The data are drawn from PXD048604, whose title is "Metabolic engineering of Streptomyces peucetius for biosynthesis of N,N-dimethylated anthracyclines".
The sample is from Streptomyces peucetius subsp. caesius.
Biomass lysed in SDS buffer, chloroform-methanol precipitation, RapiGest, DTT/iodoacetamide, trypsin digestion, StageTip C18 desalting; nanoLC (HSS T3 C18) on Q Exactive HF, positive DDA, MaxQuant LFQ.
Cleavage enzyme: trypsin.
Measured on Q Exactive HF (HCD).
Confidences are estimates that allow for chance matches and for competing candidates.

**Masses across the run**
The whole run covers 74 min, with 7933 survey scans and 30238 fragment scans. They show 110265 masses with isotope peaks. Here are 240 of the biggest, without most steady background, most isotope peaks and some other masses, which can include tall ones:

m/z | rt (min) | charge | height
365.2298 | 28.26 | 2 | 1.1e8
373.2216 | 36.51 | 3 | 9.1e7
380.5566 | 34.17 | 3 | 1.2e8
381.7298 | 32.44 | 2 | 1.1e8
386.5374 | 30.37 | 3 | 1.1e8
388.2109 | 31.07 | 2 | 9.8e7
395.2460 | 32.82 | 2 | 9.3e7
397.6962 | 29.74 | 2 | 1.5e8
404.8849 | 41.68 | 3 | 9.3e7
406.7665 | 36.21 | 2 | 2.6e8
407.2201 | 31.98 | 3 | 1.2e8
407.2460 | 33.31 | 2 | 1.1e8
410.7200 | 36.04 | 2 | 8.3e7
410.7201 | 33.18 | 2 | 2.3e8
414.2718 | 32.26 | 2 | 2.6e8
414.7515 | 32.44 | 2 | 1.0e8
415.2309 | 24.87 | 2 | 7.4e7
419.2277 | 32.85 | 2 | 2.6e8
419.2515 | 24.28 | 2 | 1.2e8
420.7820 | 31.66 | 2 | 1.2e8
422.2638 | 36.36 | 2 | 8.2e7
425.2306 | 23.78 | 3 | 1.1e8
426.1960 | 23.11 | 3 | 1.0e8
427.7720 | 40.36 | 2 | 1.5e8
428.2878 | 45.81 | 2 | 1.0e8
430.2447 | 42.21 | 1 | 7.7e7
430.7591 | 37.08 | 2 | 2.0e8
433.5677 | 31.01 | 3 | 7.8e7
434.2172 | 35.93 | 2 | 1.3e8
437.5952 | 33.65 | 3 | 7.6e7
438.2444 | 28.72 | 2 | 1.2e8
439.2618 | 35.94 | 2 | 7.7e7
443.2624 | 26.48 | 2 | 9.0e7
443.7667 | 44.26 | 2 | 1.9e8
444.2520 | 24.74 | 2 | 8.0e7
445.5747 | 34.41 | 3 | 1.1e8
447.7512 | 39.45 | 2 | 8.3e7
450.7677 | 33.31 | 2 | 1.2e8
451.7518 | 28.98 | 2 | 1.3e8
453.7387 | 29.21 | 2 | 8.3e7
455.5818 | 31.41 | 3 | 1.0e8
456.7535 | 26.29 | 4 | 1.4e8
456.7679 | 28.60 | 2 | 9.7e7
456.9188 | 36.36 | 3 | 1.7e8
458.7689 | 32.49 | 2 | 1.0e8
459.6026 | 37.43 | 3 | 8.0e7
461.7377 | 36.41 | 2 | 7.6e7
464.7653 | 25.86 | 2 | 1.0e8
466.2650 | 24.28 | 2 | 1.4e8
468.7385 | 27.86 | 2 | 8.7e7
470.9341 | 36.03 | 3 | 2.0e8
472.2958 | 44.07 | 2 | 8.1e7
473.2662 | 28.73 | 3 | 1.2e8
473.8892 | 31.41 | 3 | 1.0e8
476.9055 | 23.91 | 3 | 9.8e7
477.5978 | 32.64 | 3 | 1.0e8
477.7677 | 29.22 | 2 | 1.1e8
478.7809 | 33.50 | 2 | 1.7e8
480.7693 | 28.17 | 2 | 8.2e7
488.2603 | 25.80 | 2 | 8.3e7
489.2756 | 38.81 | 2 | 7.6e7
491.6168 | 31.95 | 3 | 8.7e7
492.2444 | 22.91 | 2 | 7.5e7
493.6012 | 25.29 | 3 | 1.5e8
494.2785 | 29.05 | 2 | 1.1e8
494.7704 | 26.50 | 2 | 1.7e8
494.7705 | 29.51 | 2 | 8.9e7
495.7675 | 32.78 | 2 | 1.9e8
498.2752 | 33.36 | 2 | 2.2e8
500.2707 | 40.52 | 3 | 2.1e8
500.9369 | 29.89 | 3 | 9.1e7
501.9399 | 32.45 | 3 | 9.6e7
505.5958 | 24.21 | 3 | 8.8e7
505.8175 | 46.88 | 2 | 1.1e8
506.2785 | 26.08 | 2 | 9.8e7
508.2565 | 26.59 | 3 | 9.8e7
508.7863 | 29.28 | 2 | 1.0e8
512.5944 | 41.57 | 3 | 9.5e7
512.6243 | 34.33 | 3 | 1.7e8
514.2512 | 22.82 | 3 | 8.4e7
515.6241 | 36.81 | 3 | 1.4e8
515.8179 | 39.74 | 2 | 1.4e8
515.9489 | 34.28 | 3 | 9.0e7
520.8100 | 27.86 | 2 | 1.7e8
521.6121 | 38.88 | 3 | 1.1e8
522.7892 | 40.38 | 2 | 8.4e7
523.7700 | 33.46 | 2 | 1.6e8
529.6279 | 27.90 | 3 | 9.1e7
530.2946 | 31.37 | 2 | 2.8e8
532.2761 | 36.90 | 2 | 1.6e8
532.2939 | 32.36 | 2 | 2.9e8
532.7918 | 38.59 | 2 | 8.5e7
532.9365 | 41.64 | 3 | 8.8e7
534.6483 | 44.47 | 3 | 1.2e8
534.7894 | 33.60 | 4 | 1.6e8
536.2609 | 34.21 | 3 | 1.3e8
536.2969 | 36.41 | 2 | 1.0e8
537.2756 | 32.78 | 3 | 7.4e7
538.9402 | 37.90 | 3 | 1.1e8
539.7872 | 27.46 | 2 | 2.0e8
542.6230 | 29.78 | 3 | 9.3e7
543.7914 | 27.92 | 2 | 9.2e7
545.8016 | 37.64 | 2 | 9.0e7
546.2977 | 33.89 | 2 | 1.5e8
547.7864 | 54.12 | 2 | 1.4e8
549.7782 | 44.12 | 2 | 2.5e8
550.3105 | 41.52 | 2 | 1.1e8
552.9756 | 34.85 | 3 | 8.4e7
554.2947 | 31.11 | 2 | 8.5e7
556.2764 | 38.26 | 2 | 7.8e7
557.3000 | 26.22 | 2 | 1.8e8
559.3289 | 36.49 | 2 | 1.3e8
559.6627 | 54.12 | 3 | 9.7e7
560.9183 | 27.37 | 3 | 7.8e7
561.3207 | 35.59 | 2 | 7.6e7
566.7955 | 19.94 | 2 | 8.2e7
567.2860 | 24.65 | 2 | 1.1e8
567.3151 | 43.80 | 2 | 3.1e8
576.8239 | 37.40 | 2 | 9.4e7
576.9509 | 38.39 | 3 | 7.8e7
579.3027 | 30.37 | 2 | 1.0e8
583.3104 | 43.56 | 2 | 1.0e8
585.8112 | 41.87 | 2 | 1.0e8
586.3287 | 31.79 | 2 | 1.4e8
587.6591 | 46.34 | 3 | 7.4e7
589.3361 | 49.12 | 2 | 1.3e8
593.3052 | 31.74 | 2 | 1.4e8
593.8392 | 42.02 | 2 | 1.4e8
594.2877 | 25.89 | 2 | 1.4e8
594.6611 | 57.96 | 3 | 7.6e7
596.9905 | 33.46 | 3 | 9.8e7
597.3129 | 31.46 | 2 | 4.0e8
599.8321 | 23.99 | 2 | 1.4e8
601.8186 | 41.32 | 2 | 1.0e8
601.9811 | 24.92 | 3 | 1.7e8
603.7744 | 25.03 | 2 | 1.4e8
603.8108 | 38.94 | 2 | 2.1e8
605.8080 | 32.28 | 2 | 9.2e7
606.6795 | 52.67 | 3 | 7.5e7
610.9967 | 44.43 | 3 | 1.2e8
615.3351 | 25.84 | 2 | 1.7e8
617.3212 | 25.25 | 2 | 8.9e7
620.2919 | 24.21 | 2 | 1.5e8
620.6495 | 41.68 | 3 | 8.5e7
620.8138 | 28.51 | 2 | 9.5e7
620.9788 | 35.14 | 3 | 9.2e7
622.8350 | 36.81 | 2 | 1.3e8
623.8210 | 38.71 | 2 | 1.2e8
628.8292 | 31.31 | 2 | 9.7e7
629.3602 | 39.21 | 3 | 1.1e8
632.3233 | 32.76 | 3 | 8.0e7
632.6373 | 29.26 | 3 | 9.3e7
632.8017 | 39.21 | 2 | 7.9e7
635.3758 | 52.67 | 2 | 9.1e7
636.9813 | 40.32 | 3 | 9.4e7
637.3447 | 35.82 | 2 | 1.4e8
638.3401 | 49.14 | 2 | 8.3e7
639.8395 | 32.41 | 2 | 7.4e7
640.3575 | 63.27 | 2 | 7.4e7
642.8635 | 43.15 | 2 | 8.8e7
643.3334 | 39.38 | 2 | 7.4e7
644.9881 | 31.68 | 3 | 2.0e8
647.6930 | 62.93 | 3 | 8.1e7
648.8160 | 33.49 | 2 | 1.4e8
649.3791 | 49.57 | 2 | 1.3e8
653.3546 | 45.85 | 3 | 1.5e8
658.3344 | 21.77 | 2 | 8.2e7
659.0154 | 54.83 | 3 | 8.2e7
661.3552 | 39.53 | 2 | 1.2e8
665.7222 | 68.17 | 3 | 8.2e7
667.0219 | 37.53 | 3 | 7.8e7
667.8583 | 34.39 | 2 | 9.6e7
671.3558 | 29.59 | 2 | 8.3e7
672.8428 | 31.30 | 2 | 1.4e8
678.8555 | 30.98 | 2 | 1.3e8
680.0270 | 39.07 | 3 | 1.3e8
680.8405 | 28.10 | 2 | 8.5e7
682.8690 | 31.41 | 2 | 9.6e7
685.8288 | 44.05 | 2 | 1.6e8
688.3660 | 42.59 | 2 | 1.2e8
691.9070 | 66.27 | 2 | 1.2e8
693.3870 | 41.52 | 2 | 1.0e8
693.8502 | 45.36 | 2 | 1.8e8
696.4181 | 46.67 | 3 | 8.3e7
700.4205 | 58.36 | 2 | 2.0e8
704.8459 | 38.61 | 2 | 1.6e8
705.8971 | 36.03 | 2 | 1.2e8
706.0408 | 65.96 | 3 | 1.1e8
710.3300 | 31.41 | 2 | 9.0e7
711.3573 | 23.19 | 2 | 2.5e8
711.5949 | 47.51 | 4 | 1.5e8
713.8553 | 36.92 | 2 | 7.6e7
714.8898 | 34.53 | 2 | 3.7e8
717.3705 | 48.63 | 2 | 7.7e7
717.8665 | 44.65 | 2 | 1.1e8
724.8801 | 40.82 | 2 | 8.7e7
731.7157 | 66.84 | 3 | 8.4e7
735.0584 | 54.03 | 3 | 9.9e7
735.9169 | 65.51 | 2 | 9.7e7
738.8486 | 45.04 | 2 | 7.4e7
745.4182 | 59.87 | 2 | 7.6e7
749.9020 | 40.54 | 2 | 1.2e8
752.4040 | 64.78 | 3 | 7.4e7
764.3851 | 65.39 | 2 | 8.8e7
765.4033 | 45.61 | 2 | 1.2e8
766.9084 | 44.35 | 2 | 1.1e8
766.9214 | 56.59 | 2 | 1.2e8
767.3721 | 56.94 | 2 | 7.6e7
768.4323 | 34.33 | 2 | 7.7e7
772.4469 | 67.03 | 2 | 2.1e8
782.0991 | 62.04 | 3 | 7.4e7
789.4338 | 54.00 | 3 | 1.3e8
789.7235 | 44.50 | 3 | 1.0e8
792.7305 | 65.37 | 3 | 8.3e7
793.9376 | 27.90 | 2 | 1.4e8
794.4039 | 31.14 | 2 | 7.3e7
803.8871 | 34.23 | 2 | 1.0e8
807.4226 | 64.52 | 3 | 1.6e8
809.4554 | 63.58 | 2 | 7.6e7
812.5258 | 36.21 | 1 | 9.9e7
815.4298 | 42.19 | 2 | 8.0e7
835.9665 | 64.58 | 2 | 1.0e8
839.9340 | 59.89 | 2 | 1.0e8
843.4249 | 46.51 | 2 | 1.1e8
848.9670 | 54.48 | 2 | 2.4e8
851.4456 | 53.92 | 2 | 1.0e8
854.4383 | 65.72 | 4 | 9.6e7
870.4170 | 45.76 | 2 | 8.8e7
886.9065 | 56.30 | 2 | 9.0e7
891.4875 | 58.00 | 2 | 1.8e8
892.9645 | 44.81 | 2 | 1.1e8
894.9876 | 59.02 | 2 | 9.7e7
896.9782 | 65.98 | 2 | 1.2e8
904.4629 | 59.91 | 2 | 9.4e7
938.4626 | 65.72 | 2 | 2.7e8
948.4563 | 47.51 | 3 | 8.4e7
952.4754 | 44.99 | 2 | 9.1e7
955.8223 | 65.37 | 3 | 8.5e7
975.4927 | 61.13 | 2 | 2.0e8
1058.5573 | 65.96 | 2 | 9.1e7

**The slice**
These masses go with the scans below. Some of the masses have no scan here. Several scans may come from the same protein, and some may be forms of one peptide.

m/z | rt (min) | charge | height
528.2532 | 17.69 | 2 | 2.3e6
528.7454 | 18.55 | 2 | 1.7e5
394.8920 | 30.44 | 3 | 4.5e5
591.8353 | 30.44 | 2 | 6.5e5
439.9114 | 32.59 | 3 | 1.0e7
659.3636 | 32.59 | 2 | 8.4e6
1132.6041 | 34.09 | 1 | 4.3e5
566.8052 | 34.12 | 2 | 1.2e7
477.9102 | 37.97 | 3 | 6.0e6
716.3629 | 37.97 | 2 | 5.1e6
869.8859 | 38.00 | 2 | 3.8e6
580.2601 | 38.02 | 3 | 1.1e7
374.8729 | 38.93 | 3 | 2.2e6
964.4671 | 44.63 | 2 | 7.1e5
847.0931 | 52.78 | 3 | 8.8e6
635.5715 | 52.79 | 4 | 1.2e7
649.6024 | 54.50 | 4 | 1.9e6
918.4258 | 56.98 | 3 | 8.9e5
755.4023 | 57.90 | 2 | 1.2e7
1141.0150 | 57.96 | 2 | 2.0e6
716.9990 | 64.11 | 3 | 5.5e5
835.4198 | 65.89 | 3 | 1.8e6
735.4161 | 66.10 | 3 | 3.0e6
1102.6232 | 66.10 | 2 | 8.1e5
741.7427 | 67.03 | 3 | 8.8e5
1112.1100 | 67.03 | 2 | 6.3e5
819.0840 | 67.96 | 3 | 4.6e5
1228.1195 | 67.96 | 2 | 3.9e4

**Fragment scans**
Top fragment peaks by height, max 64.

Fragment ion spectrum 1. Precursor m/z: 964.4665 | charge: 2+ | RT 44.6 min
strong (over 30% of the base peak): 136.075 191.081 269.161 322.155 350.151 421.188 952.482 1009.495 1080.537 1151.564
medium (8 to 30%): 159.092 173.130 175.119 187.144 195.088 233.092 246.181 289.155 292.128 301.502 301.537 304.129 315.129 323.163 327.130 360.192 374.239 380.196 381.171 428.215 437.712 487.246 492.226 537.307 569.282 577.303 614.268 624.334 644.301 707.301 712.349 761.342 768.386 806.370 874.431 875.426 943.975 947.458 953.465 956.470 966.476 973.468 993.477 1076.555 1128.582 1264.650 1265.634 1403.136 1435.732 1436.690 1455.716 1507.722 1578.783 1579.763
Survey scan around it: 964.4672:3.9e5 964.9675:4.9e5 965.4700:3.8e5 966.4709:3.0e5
Peaks accounted for:
246.181	y2
374.239	y3
537.307	y4
624.334	y5
768.386	y7
952.482	y9
1009.495	y10
1080.537	y11
1151.564	y12
1264.650	y13
1436.690	y15
1507.722	y16
1578.783	y17
350.151	b2
421.188	b3
492.226	b4
874.431	y18-NH3^2
322.155	a2
292.128	internal YQ
315.129	internal AAGD
136.075	immonium Y
159.092	immonium W
Likeliest peptide: YWAAGDLAAGPSSGSYQVK (0.99)

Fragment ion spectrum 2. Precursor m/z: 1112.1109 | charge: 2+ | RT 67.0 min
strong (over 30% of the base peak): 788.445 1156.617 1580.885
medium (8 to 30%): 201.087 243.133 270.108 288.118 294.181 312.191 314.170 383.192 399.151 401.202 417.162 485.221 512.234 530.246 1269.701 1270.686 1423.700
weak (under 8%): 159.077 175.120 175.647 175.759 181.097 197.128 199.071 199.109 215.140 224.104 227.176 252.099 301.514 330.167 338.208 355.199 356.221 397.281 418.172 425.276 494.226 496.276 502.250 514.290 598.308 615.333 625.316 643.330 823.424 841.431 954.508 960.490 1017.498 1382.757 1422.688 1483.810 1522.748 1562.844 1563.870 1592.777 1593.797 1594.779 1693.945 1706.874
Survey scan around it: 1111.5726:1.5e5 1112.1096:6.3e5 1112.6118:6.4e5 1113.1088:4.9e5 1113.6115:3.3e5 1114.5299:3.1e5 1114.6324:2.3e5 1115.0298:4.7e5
Peaks accounted for:
175.120	y1
788.445	y7
960.490	y9
1156.617	y11
1269.701	y12
1580.885	y15
288.118	b3
417.162	b4
530.246	b5
643.330	b6
841.431	b8
954.508	b9
1563.870	y15-NH3
199.071	b2-H2O
270.108	b3-H2O
399.151	b4-H2O
512.234	b5-H2O
625.316	b6-H2O
823.424	b8-H2O
502.250	a5
615.333	a6
159.077	internal SA
181.097	internal PT-H2O
197.128	internal PV
199.109	internal PT
201.087	internal AE
215.140	internal TL
227.176	internal LL
243.133	internal EL
294.181	internal LPT-H2O
312.191	internal LPT
314.170	internal AEL
401.202	internal SAEL
425.276	internal LLPT
Likeliest peptide: ESAELLPTLLPVGDGLLC[Carbamidomethyl]AVR (0.99)
Source protein: O-methyltransferase (OGH68_24030, A0ABY6II13)

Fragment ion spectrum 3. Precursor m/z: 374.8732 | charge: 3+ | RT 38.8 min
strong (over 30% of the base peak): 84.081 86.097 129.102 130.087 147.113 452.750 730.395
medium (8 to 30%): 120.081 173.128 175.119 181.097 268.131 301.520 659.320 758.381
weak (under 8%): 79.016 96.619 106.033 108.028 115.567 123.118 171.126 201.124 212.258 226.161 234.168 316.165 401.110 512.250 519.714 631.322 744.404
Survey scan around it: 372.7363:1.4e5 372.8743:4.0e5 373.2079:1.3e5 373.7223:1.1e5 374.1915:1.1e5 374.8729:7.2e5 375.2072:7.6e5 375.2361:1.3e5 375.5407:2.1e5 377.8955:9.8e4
Peaks accounted for: none made
Likeliest peptide: no reliable match

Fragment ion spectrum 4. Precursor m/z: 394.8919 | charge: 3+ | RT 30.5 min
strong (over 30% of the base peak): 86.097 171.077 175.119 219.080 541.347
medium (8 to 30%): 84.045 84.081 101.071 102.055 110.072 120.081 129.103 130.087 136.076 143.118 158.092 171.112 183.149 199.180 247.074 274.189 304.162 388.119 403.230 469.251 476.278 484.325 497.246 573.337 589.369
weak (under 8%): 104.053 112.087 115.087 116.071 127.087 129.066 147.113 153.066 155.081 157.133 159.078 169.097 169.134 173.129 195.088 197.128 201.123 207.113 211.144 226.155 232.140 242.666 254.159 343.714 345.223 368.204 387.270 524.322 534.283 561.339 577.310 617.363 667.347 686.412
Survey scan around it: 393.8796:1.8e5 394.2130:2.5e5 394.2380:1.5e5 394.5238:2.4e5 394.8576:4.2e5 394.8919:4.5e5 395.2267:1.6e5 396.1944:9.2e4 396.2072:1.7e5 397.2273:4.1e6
Peaks accounted for:
175.119	y1
304.162	y2
403.230	y3
573.337	y5
686.412	y6
343.714	y6^2
254.159	b2
368.204	b3
497.246	b4
667.347	b6
158.092	y1-NH3
469.251	a4
84.045	immonium E-H2O
86.097	immonium L/I
102.055	immonium E
112.087	immonium R-NH3
Likeliest peptide: RPNELGLVER (0.99)

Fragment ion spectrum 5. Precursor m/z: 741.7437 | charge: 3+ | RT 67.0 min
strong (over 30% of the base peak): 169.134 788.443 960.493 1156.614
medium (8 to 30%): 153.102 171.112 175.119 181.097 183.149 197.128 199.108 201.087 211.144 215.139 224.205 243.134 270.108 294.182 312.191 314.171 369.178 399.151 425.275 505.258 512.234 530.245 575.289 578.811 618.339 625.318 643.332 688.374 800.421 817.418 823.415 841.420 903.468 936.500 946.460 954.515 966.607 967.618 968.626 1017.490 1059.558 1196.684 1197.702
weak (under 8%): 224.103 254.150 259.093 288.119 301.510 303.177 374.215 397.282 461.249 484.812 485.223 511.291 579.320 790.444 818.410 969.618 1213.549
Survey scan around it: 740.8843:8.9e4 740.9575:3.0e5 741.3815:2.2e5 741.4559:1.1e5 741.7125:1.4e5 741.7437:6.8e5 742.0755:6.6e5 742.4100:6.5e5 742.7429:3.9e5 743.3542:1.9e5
The same neutral mass as scan 2, in a different charge state and at about the same time. Recurring here: scan 2's b3, b5, b6, b9, y1, y7, y9 and y11.
Peaks accounted for:
175.119	y1
505.258	y4
618.339	y5
788.443	y7
903.468	y8
960.493	y9
1059.558	y10
1156.614	y11
578.811	y11^2
288.119	b3
530.245	b5
643.332	b6
954.515	b9
270.108	b3-H2O
399.151	b4-H2O
512.234	b5-H2O
625.318	b6-H2O
823.415	b8-H2O
936.500	b9-H2O
169.134	internal PV-CO
171.112	internal GL
181.097	internal PT-H2O
183.149	internal LP-CO
197.128	internal PV
199.108	internal PT
201.087	internal AE
211.144	internal LP
215.139	internal TL
243.134	internal EL
254.150	internal PVG
294.182	internal LPT-H2O
312.191	internal LPT
314.171	internal AEL
369.178	internal PVGD
425.275	internal LLPT
Likeliest peptide: ESAELLPTLLPVGDGLLC[Carbamidomethyl]AVR (0.99)
Source protein: O-methyltransferase (OGH68_24030, A0ABY6II13)

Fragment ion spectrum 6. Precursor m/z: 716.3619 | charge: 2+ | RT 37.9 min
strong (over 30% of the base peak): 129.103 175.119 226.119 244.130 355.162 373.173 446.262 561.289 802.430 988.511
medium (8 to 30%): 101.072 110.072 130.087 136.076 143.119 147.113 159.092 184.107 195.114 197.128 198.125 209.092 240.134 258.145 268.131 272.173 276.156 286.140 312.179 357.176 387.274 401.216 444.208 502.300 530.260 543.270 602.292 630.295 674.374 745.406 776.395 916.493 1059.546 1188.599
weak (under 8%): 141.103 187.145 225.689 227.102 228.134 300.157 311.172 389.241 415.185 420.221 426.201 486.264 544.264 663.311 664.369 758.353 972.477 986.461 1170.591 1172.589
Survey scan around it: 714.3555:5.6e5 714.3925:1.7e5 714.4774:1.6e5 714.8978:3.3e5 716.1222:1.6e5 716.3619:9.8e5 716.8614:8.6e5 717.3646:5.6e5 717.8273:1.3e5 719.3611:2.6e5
Peaks accounted for:
147.113	y1
276.156	y2
389.241	y3
446.262	y4
561.289	y5
674.374	y6
745.406	y7
802.430	y8
988.511	y9
1059.546	y10
1188.599	y11
244.130	b2
373.173	b3
444.208	b4
630.295	b5
758.353	b7
986.461	b9
129.103	y1-H2O
130.087	y1-NH3
258.145	y2-H2O
544.264	y5-NH3
1170.591	y11-H2O
226.119	b2-H2O
227.102	b2-NH3
355.162	b3-H2O
426.201	b4-H2O
602.292	a5
286.140	internal IN[Deamidated]G
300.157	internal AIN[Deamidated]
357.176	internal GAIN[Deamidated]
415.185	internal N[Deamidated]GLE
159.092	immonium W
Likeliest peptide: DKEAWGAIN[Deamidated]GLEK (0.99)

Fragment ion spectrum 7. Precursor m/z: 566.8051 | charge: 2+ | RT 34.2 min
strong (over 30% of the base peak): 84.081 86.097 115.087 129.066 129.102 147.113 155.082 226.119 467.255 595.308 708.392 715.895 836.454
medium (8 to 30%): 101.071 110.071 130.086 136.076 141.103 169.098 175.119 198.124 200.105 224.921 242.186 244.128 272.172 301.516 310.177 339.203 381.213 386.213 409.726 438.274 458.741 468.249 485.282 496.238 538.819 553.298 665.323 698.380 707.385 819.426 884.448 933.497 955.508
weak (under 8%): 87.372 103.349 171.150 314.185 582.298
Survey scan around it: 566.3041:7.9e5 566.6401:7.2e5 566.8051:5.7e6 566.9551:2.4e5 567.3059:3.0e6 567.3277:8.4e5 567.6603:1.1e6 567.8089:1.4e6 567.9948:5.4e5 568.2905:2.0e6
Peaks accounted for:
147.113	y1
310.177	y2
381.213	y3
496.238	y4
595.308	y5
708.392	y6
836.454	y7
933.497	y8
467.255	y8^2
129.066	b2
200.105	b3
129.102	y1-H2O
130.086	y1-NH3
819.426	y7-NH3
409.726	y7-H2O^2
458.741	y8-NH3^2
101.071	a2
141.103	internal AP-CO
169.098	internal AP
198.124	internal PQ-CO
226.119	internal PQ
339.203	internal PQI
438.274	internal PQIV
553.298	internal PQIVD
84.081	immonium K-NH3
86.097	immonium L/I
136.076	immonium Y
Likeliest peptide: AGAPQIVDAYK (0.99)

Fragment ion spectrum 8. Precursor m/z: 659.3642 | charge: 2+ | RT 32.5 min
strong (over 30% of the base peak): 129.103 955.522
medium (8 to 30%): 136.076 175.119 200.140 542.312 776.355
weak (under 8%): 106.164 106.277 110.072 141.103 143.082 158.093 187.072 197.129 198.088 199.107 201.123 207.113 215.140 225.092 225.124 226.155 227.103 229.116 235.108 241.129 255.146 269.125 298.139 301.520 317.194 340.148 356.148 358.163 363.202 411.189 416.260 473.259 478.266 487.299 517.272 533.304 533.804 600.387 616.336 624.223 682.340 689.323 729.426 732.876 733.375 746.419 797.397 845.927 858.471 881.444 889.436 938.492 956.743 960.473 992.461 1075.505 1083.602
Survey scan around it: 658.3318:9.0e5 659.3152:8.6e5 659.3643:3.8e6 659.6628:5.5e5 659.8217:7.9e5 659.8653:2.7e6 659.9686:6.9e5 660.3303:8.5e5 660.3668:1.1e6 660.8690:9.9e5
Peaks accounted for:
175.119	y1
416.260	y4
487.299	y5
600.387	y6
729.426	y7
858.471	y8
955.522	y9
478.266	y9^2
542.312	y10^2
235.108	b2
363.202	b3
158.093	y1-NH3
938.492	y9-NH3
533.304	y10-H2O^2
533.804	y10-NH3^2
207.113	a2
143.082	internal AA
199.107	internal PE-CO
200.140	internal AK
226.155	internal KP
227.103	internal PE
356.148	internal PEE
136.076	immonium Y
Likeliest peptide: YAKPEEIAAAVR (0.99)
Source protein: 3-oxoacyl-[acyl-carrier-protein] reductase (fabG, A0ABY6I601)

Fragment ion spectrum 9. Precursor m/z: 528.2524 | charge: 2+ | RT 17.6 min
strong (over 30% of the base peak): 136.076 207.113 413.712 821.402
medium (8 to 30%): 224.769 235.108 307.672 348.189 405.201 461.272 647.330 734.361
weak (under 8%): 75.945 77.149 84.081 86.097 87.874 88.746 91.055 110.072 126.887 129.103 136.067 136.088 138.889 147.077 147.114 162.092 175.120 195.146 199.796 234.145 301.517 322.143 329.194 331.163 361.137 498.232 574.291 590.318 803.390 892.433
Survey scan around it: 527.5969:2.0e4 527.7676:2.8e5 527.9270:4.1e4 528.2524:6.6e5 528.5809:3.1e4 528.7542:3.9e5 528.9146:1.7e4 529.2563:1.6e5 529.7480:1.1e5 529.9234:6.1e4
Peaks accounted for:
147.114	y1
234.145	y2
348.189	y3
461.272	y4
590.318	y5
647.330	y6
734.361	y7
821.402	y8
892.433	y9
235.108	b2
322.143	b3
129.103	y1-H2O
331.163	y3-NH3
803.390	y8-H2O
207.113	a2
361.137	internal SSGE
84.081	immonium K-NH3
86.097	immonium L/I
136.076	immonium Y
Likeliest peptide: YASSGEINSK (0.90)

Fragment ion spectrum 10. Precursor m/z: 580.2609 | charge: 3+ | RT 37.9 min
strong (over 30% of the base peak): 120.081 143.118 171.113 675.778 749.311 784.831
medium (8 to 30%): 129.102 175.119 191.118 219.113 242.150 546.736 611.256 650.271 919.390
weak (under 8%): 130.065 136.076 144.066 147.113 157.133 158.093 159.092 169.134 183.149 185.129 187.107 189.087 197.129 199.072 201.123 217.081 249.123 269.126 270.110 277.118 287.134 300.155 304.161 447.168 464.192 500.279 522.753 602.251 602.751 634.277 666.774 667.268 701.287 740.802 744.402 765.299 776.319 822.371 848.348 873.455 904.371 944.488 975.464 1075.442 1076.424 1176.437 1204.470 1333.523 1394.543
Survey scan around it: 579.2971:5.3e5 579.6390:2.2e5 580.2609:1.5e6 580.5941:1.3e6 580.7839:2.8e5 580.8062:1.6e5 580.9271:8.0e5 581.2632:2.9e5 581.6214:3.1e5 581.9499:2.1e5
Peaks accounted for:
175.119	y1
304.161	y2
464.192	y3
650.271	y4
765.299	y5
546.736	y8^2
611.256	y9^2
675.778	y10^2
749.311	y11^2
784.831	y12^2
171.113	b2
242.150	b3
158.093	y1-NH3
287.134	y2-NH3
447.168	y3-NH3
904.371	y6-NH3
1075.442	y8-NH3
1204.470	y9-NH3
602.251	y9-H2O^2
1333.523	y10-NH3
666.774	y10-H2O^2
667.268	y10-NH3^2
740.802	y11-NH3^2
776.319	y12-NH3^2
143.118	a2
157.133	internal LA-CO
185.129	internal LA
191.118	internal AF-CO
219.113	internal AF
249.123	internal FE-CO
277.118	internal FE
120.081	immonium F
159.092	immonium W
602.751	y9-H2O^2 isotope
Likeliest peptide: GLAFEEGNRDWC[Carbamidomethyl]ER (0.99)

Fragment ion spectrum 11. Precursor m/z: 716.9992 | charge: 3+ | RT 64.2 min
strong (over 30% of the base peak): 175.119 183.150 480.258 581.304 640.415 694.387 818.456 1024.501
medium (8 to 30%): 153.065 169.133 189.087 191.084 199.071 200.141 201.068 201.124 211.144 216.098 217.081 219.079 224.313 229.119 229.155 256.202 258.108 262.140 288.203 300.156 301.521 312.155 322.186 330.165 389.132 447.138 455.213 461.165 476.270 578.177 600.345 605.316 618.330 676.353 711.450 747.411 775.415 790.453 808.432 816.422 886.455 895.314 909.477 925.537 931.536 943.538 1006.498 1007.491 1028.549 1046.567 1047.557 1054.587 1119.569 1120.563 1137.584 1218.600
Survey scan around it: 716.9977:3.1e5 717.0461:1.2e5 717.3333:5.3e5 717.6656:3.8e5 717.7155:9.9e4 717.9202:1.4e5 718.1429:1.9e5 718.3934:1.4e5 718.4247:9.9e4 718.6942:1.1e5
Peaks accounted for:
175.119	y1
322.186	y2
480.258	y4
581.304	y5
694.387	y6
808.432	y7
909.477	y8
1024.501	y9
1137.584	y10
219.079	b2
578.177	b5
1006.498	y9-H2O
1007.491	y9-NH3
1119.569	y10-H2O
1120.563	y10-NH3
201.068	b2-H2O
895.314	b8-H2O
191.084	a2
189.087	internal TS
199.071	internal SE-H2O
201.124	internal LD-CO
216.098	internal TN
217.081	internal SE
229.119	internal LD
312.155	internal LDT-H2O
330.165	internal LDT
447.138	internal SEDD
Likeliest peptide: MSEDDFTSVLDTNLTGTFR (0.99)
Source protein: 3-oxoacyl-[acyl-carrier-protein] reductase (fabG, A0ABY6I601)

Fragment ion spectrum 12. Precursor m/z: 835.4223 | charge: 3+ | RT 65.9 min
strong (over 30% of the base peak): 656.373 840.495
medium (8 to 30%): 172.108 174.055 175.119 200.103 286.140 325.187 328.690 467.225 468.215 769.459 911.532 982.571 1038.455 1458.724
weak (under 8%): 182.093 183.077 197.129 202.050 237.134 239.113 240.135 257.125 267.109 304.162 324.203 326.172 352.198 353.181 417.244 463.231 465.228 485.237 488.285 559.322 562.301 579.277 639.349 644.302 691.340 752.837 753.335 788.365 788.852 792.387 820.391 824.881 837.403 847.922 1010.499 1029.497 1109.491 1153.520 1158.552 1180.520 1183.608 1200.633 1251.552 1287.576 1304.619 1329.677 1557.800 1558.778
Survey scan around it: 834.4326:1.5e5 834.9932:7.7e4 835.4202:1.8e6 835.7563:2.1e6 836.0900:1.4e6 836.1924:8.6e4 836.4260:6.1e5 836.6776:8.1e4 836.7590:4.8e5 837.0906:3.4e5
Peaks accounted for:
175.119	y1
304.162	y2
417.244	y3
488.285	y4
559.322	y5
656.373	y6
328.690	y6^2
769.459	y7
840.495	y8
911.532	y9
982.571	y10
1200.633	y11
1329.677	y12
1458.724	y13
1557.800	y14
847.922	y15^2
200.103	b2
257.125	b3
485.237	b5
1304.619	b12
639.349	y6-NH3
1183.608	y11-NH3
182.093	b2-H2O
183.077	b2-NH3
239.113	b3-H2O
352.198	b4-H2O
353.181	b4-NH3
467.225	b5-H2O
468.215	b5-NH3
792.387	b8-H2O
465.228	b9-H2O^2
1029.497	b10-NH3
1158.552	b11-NH3
579.277	b11-H2O^2
1287.576	b12-NH3
644.302	b12-NH3^2
752.837	b13-H2O^2
753.335	b13-NH3^2
788.365	b14-H2O^2
788.852	b14-NH3^2
172.108	a2
197.129	internal PV
237.134	internal HV
240.135	internal PAA
267.109	internal EH
286.140	internal GLD
326.172	internal LDP
463.231	internal PVEH
562.301	internal PVEHV
691.340	internal PVEHVE
Likeliest peptide: QAGLDPVEHVEEW[Dioxidation]AAALPAALER (0.90)

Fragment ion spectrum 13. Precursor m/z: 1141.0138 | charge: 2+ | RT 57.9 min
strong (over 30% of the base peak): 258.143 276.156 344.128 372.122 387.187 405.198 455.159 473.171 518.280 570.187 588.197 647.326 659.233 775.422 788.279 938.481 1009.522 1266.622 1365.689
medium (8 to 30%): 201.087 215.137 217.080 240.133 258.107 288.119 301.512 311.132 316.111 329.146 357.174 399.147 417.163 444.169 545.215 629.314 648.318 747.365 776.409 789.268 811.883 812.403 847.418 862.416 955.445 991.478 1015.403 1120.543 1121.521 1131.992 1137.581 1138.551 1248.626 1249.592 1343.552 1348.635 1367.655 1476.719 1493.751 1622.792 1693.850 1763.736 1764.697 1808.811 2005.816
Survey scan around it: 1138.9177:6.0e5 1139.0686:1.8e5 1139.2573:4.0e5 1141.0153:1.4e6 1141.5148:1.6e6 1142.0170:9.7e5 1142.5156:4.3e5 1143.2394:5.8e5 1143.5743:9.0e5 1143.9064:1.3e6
Peaks accounted for:
276.156	y2
405.198	y3
518.280	y4
647.326	y5
775.422	y6
938.481	y7
1009.522	y8
1137.581	y9
1266.622	y10
1365.689	y11
1493.751	y12
1622.792	y13
847.418	y14^2
372.122	b3
473.171	b4
588.197	b5
659.233	b6
788.279	b7
1015.403	b9
1343.552	b12
1763.736	b15
258.143	y2-H2O
387.187	y3-H2O
629.314	y5-H2O
1120.543	y9-NH3
1249.592	y10-NH3
1476.719	y12-NH3
455.159	b4-H2O
570.187	b5-H2O
344.128	a3
201.087	internal AE
215.137	internal IT
217.080	internal TD
258.107	internal EQ
288.119	internal TDA
329.146	internal AEQ
357.174	internal EQV
417.163	internal TDAE
Likeliest peptide: C[Pyro-carbamidomethyl]DITDAEQVEQAYKEIEEK (0.70)
Source protein: 3-oxoacyl-[acyl-carrier-protein] reductase (fabG, A0ABY6I601), if the peptide is right

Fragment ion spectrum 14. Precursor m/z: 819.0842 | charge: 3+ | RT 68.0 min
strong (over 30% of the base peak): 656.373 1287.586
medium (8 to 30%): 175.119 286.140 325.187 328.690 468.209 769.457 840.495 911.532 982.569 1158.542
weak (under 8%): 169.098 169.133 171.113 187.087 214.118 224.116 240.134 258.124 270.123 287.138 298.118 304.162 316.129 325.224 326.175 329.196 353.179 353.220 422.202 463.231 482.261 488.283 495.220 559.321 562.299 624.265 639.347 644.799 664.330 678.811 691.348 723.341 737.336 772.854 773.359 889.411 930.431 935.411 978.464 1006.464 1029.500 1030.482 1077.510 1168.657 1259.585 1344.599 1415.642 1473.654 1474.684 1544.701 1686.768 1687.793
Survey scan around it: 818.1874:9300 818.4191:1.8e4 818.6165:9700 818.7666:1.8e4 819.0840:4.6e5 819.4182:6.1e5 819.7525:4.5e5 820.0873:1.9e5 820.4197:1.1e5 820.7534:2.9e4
Against scan 12, the neutral mass is about 49.01 Da lighter. Shared peaks include scan 12's y4, y5, y6, y6^2, y7, y8, y9 and y10.
Peaks accounted for:
175.119	y1
304.162	y2
488.283	y4
559.321	y5
656.373	y6
328.690	y6^2
769.457	y7
840.495	y8
911.532	y9
982.569	y10
1168.657	y11
353.179	b4
468.209	b5
664.330	b7
930.431	b9
1029.500	b10
1158.542	b11
1287.586	b12
1473.654	b13
737.336	b13^2
1544.701	b14
772.854	b14^2
1686.768	b16
287.138	y2-NH3
639.347	y6-NH3
325.187	a4
1259.585	a12
169.098	internal PA
171.113	internal GL
214.118	internal AAA
240.134	internal PAA
258.124	internal WA
286.140	internal GLD
298.118	internal EW-H2O
316.129	internal EW
353.220	internal AALP
463.231	internal PVEH
482.261	internal PAALE
495.220	internal EHVE
562.299	internal PVEHV
773.359	b14^2 isotope
Likeliest peptide: [Gln->pyro-Glu]-QAGLDPVEHVEEWAAALPAALER (0.99)

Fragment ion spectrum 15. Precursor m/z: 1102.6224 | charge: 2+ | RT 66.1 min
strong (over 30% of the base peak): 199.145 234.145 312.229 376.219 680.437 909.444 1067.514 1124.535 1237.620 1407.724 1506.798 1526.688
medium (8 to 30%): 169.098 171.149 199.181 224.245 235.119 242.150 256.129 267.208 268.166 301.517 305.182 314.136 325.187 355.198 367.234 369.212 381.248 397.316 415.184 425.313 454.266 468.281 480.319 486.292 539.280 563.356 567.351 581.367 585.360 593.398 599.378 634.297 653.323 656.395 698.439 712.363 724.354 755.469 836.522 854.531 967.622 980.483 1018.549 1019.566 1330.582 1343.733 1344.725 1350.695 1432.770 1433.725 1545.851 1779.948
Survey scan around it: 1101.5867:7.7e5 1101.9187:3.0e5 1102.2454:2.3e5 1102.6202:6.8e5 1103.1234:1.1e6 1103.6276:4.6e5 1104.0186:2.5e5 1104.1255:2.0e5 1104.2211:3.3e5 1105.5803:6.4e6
Peaks accounted for:
234.145	y2
305.182	y3
376.219	y4
539.280	y5
653.323	y6
909.444	y9
980.483	y10
1067.514	y11
1124.535	y12
1237.620	y13
1350.695	y14
1407.724	y15
1506.798	y16
199.145	b2
312.229	b3
425.313	b4
599.378	b6
698.439	b7
854.531	b9
967.622	b10
581.367	b6-H2O
680.437	b7-H2O
836.522	b9-H2O
171.149	a2
397.316	a4
Likeliest peptide: VVLISSVVGLLGSAGQANYAASK (0.99)
Source protein: 3-oxoacyl-[acyl-carrier-protein] reductase (fabG, A0ABY6I601)

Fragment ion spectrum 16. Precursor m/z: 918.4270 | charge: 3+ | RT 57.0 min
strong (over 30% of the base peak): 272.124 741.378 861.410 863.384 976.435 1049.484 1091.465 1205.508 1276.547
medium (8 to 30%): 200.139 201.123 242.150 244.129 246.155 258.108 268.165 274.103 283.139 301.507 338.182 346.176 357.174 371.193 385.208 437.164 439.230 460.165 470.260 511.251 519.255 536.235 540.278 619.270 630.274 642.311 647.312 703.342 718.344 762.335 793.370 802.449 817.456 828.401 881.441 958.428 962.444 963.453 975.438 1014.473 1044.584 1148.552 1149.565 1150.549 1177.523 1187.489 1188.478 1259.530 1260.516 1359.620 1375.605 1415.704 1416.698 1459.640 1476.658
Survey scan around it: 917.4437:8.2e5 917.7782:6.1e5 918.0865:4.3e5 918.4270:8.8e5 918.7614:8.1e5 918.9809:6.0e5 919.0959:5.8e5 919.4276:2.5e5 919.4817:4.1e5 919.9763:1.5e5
Peaks accounted for:
338.182	y2
439.230	y3
540.278	y4
703.342	y5
861.410	y7
976.435	y8
1091.465	y9
1205.508	y10
1276.547	y11
1375.605	y12
1476.658	y13
272.124	b3
385.208	b4
642.311	b6
741.378	b7
1014.473	b10
958.428	y8-H2O
1187.489	y10-H2O
1188.478	y10-NH3
1459.640	y13-NH3
881.441	b9-H2O
244.129	a3
201.123	internal VT
242.150	internal IQ
258.108	internal QE
274.103	internal SAD
357.174	internal QEV
371.193	internal IQE
437.164	internal SADY
470.260	internal VIQE
Likeliest peptide: DGVIQEVSADYVTVANDDGTYTTYR picked at isotope +1 (0.99)

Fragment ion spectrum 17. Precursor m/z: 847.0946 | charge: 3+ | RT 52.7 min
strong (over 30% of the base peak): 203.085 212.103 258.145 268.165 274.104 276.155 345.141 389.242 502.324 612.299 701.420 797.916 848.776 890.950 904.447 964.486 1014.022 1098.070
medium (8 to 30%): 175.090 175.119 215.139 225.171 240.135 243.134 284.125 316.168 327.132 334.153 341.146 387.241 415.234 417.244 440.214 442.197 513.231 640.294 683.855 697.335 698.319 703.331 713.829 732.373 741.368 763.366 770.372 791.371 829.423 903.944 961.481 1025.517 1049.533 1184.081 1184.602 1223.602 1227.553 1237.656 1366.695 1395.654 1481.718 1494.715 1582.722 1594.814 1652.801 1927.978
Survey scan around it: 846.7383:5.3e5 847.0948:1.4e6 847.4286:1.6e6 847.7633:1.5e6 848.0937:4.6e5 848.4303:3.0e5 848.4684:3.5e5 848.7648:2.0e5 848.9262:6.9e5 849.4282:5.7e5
Peaks accounted for:
276.155	y2
389.242	y3
502.324	y4
701.420	y6
1237.656	y11
1366.695	y12
683.855	y12^2
1481.718	y13
741.368	y13^2
1594.814	y14
797.916	y14^2
890.950	y15^2
1927.978	y16
964.486	y16^2
1014.022	y17^2
1049.533	y18^2
1098.070	y19^2
1184.081	y21^2
345.141	b4
442.197	b5
513.231	b6
612.299	b7
258.145	y2-H2O
732.373	y13-H2O^2
212.103	b3-H2O
327.132	b4-H2O
215.139	internal IE-CO
243.134	internal IE
268.165	internal PAV
274.104	internal TGD
284.125	internal DPA
334.153	internal FW
341.146	internal GDPA
415.234	internal PAVF
Likeliest peptide: ATGDPAVFWLDEGRAHDAQLIEK (0.99)

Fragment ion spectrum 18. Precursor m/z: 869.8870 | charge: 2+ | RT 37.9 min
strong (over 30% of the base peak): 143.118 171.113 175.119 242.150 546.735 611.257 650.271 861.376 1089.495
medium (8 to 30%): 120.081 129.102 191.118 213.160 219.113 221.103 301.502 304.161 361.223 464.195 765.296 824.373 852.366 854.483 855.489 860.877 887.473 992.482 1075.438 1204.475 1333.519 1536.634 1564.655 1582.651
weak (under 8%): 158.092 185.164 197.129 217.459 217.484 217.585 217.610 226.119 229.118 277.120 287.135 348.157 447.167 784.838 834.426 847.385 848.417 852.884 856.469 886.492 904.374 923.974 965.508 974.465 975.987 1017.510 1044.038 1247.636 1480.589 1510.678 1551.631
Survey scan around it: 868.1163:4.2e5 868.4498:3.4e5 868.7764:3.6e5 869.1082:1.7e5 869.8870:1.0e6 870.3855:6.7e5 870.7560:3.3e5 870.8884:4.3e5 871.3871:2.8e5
The same neutral mass as scan 10, in a different charge state and at about the same time. The peaks in common include scan 10's y1, y2, y3, y4, y5, y8^2, y9^2 and y12^2.
Peaks accounted for:
175.119	y1
304.161	y2
464.195	y3
650.271	y4
765.296	y5
546.735	y8^2
611.257	y9^2
784.838	y12^2
171.113	b2
242.150	b3
974.465	b9
1089.495	b10
1564.655	b13
158.092	y1-NH3
287.135	y2-NH3
447.167	y3-NH3
904.374	y6-NH3
1075.438	y8-NH3
1204.475	y9-NH3
1333.519	y10-NH3
1480.589	y11-NH3
1551.631	y12-NH3
143.118	a2
860.877	p-H2O^2
861.376	p-NH3^2
191.118	internal AF-CO
219.113	internal AF
277.120	internal FE
348.157	internal AFE
120.081	immonium F
Likeliest peptide: GLAFEEGNRDWC[Carbamidomethyl]ER (0.99)

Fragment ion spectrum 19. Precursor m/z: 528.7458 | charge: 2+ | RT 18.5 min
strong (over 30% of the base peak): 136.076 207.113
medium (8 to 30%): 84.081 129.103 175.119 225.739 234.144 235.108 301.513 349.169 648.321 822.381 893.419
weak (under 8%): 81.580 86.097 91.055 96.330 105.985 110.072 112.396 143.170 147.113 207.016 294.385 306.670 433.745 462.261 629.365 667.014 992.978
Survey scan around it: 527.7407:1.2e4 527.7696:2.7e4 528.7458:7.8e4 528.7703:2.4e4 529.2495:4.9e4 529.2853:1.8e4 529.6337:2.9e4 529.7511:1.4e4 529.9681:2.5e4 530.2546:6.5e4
Relative to scan 9, this peptide measures about 0.99 Da heavier. Shared peaks include that scan's b2, y1 and y2. Moved by the same mass: that scan's y3 to 349.169, y4 to 462.261, y6 to 648.321, y8 to 822.381, y9 to 893.419.
Peaks accounted for:
147.113	y1
234.144	y2
349.169	y3
462.261	y4
648.321	y6
822.381	y8
893.419	y9
235.108	b2
129.103	y1-H2O
207.113	a2
84.081	immonium K-NH3
86.097	immonium L/I
136.076	immonium Y
Likeliest peptide: YASSGEIN[Deamidated]SK (0.99)

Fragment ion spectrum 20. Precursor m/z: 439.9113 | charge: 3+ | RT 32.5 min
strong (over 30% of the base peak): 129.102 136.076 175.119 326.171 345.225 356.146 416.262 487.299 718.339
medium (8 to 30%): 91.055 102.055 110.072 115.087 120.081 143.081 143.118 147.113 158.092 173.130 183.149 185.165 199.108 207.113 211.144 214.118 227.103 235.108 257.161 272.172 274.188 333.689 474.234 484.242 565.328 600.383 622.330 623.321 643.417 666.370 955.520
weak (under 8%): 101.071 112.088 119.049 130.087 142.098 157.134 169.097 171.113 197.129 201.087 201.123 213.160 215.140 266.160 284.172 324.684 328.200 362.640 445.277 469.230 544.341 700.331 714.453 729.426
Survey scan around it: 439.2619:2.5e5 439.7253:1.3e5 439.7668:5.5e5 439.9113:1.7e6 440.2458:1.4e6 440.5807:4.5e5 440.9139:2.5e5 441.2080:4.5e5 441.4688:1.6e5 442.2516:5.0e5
The same neutral mass as scan 8, at another charge and at about the same time. The peaks in common include scan 8's b2, y1, y4, y5, y6, y7 and y9.
Peaks accounted for:
175.119	y1
274.188	y2
345.225	y3
416.262	y4
487.299	y5
600.383	y6
729.426	y7
955.520	y9
235.108	b2
718.339	b6
158.092	y1-NH3
257.161	y2-NH3
328.200	y3-NH3
700.331	b6-H2O
207.113	a2
115.087	internal AA-CO
143.081	internal AA
143.118	internal AV-CO
171.113	internal AV
199.108	internal PE-CO
214.118	internal AAA
227.103	internal PE
356.146	internal PEE
469.230	internal PEEI
484.242	internal KPEE
102.055	immonium E
112.088	immonium R-NH3
136.076	immonium Y
Likeliest peptide: YAKPEEIAAAVR (0.99)
Source protein: 3-oxoacyl-[acyl-carrier-protein] reductase (fabG, A0ABY6I601)

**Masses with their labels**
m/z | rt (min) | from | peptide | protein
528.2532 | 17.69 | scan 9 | YASSGEINSK | -
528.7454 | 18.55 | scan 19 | YASSGEIN[Deamidated]SK | -
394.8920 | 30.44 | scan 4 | RPNELGLVER | -
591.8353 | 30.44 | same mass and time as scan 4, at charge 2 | RPNELGLVER | -
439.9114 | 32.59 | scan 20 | YAKPEEIAAAVR | fabG
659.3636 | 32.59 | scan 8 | YAKPEEIAAAVR | fabG
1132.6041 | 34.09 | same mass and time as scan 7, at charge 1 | AGAPQIVDAYK | -
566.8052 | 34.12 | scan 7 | AGAPQIVDAYK | -
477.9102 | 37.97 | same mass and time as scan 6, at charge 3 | DKEAWGAIN[Deamidated]GLEK | -
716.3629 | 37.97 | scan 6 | DKEAWGAIN[Deamidated]GLEK | -
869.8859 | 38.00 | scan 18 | GLAFEEGNRDWC[Carbamidomethyl]ER | -
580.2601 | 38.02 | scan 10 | GLAFEEGNRDWC[Carbamidomethyl]ER | -
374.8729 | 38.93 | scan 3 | unknown | -
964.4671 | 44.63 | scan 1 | YWAAGDLAAGPSSGSYQVK | -
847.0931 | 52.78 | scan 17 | ATGDPAVFWLDEGRAHDAQLIEK | -
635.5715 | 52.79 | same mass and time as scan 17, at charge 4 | ATGDPAVFWLDEGRAHDAQLIEK | -
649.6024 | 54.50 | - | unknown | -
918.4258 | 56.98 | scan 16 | DGVIQEVSADYVTVANDDGTYTTYR picked at isotope +1 | -
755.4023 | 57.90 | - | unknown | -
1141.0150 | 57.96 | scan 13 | C[Pyro-carbamidomethyl]DITDAEQVEQAYKEIEEK (uncertain) | fabG, if the peptide is right
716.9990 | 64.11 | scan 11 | MSEDDFTSVLDTNLTGTFR | fabG
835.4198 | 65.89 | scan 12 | QAGLDPVEHVEEW[Dioxidation]AAALPAALER | -
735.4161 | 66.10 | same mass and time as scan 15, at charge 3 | VVLISSVVGLLGSAGQANYAASK | fabG
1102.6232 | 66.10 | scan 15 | VVLISSVVGLLGSAGQANYAASK | fabG
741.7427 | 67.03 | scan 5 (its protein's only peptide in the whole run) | ESAELLPTLLPVGDGLLC[Carbamidomethyl]AVR | O-methyltransferase (A0ABY6II13) (rests on one peptide)
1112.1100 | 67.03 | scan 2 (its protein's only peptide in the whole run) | ESAELLPTLLPVGDGLLC[Carbamidomethyl]AVR | O-methyltransferase (A0ABY6II13) (rests on one peptide)
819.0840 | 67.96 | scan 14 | [Gln->pyro-Glu]-QAGLDPVEHVEEWAAALPAALER | -
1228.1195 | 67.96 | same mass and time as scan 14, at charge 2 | [Gln->pyro-Glu]-QAGLDPVEHVEEWAAALPAALER | -

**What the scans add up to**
- Scans 8, 11, 15 and 20: 3 peptides of 3-oxoacyl-[acyl-carrier-protein] reductase (fabG, A0ABY6I601). These scans cover residues 92-110, 127-149 and 203-214 of its 239 residues. Scan 13 may belong here too.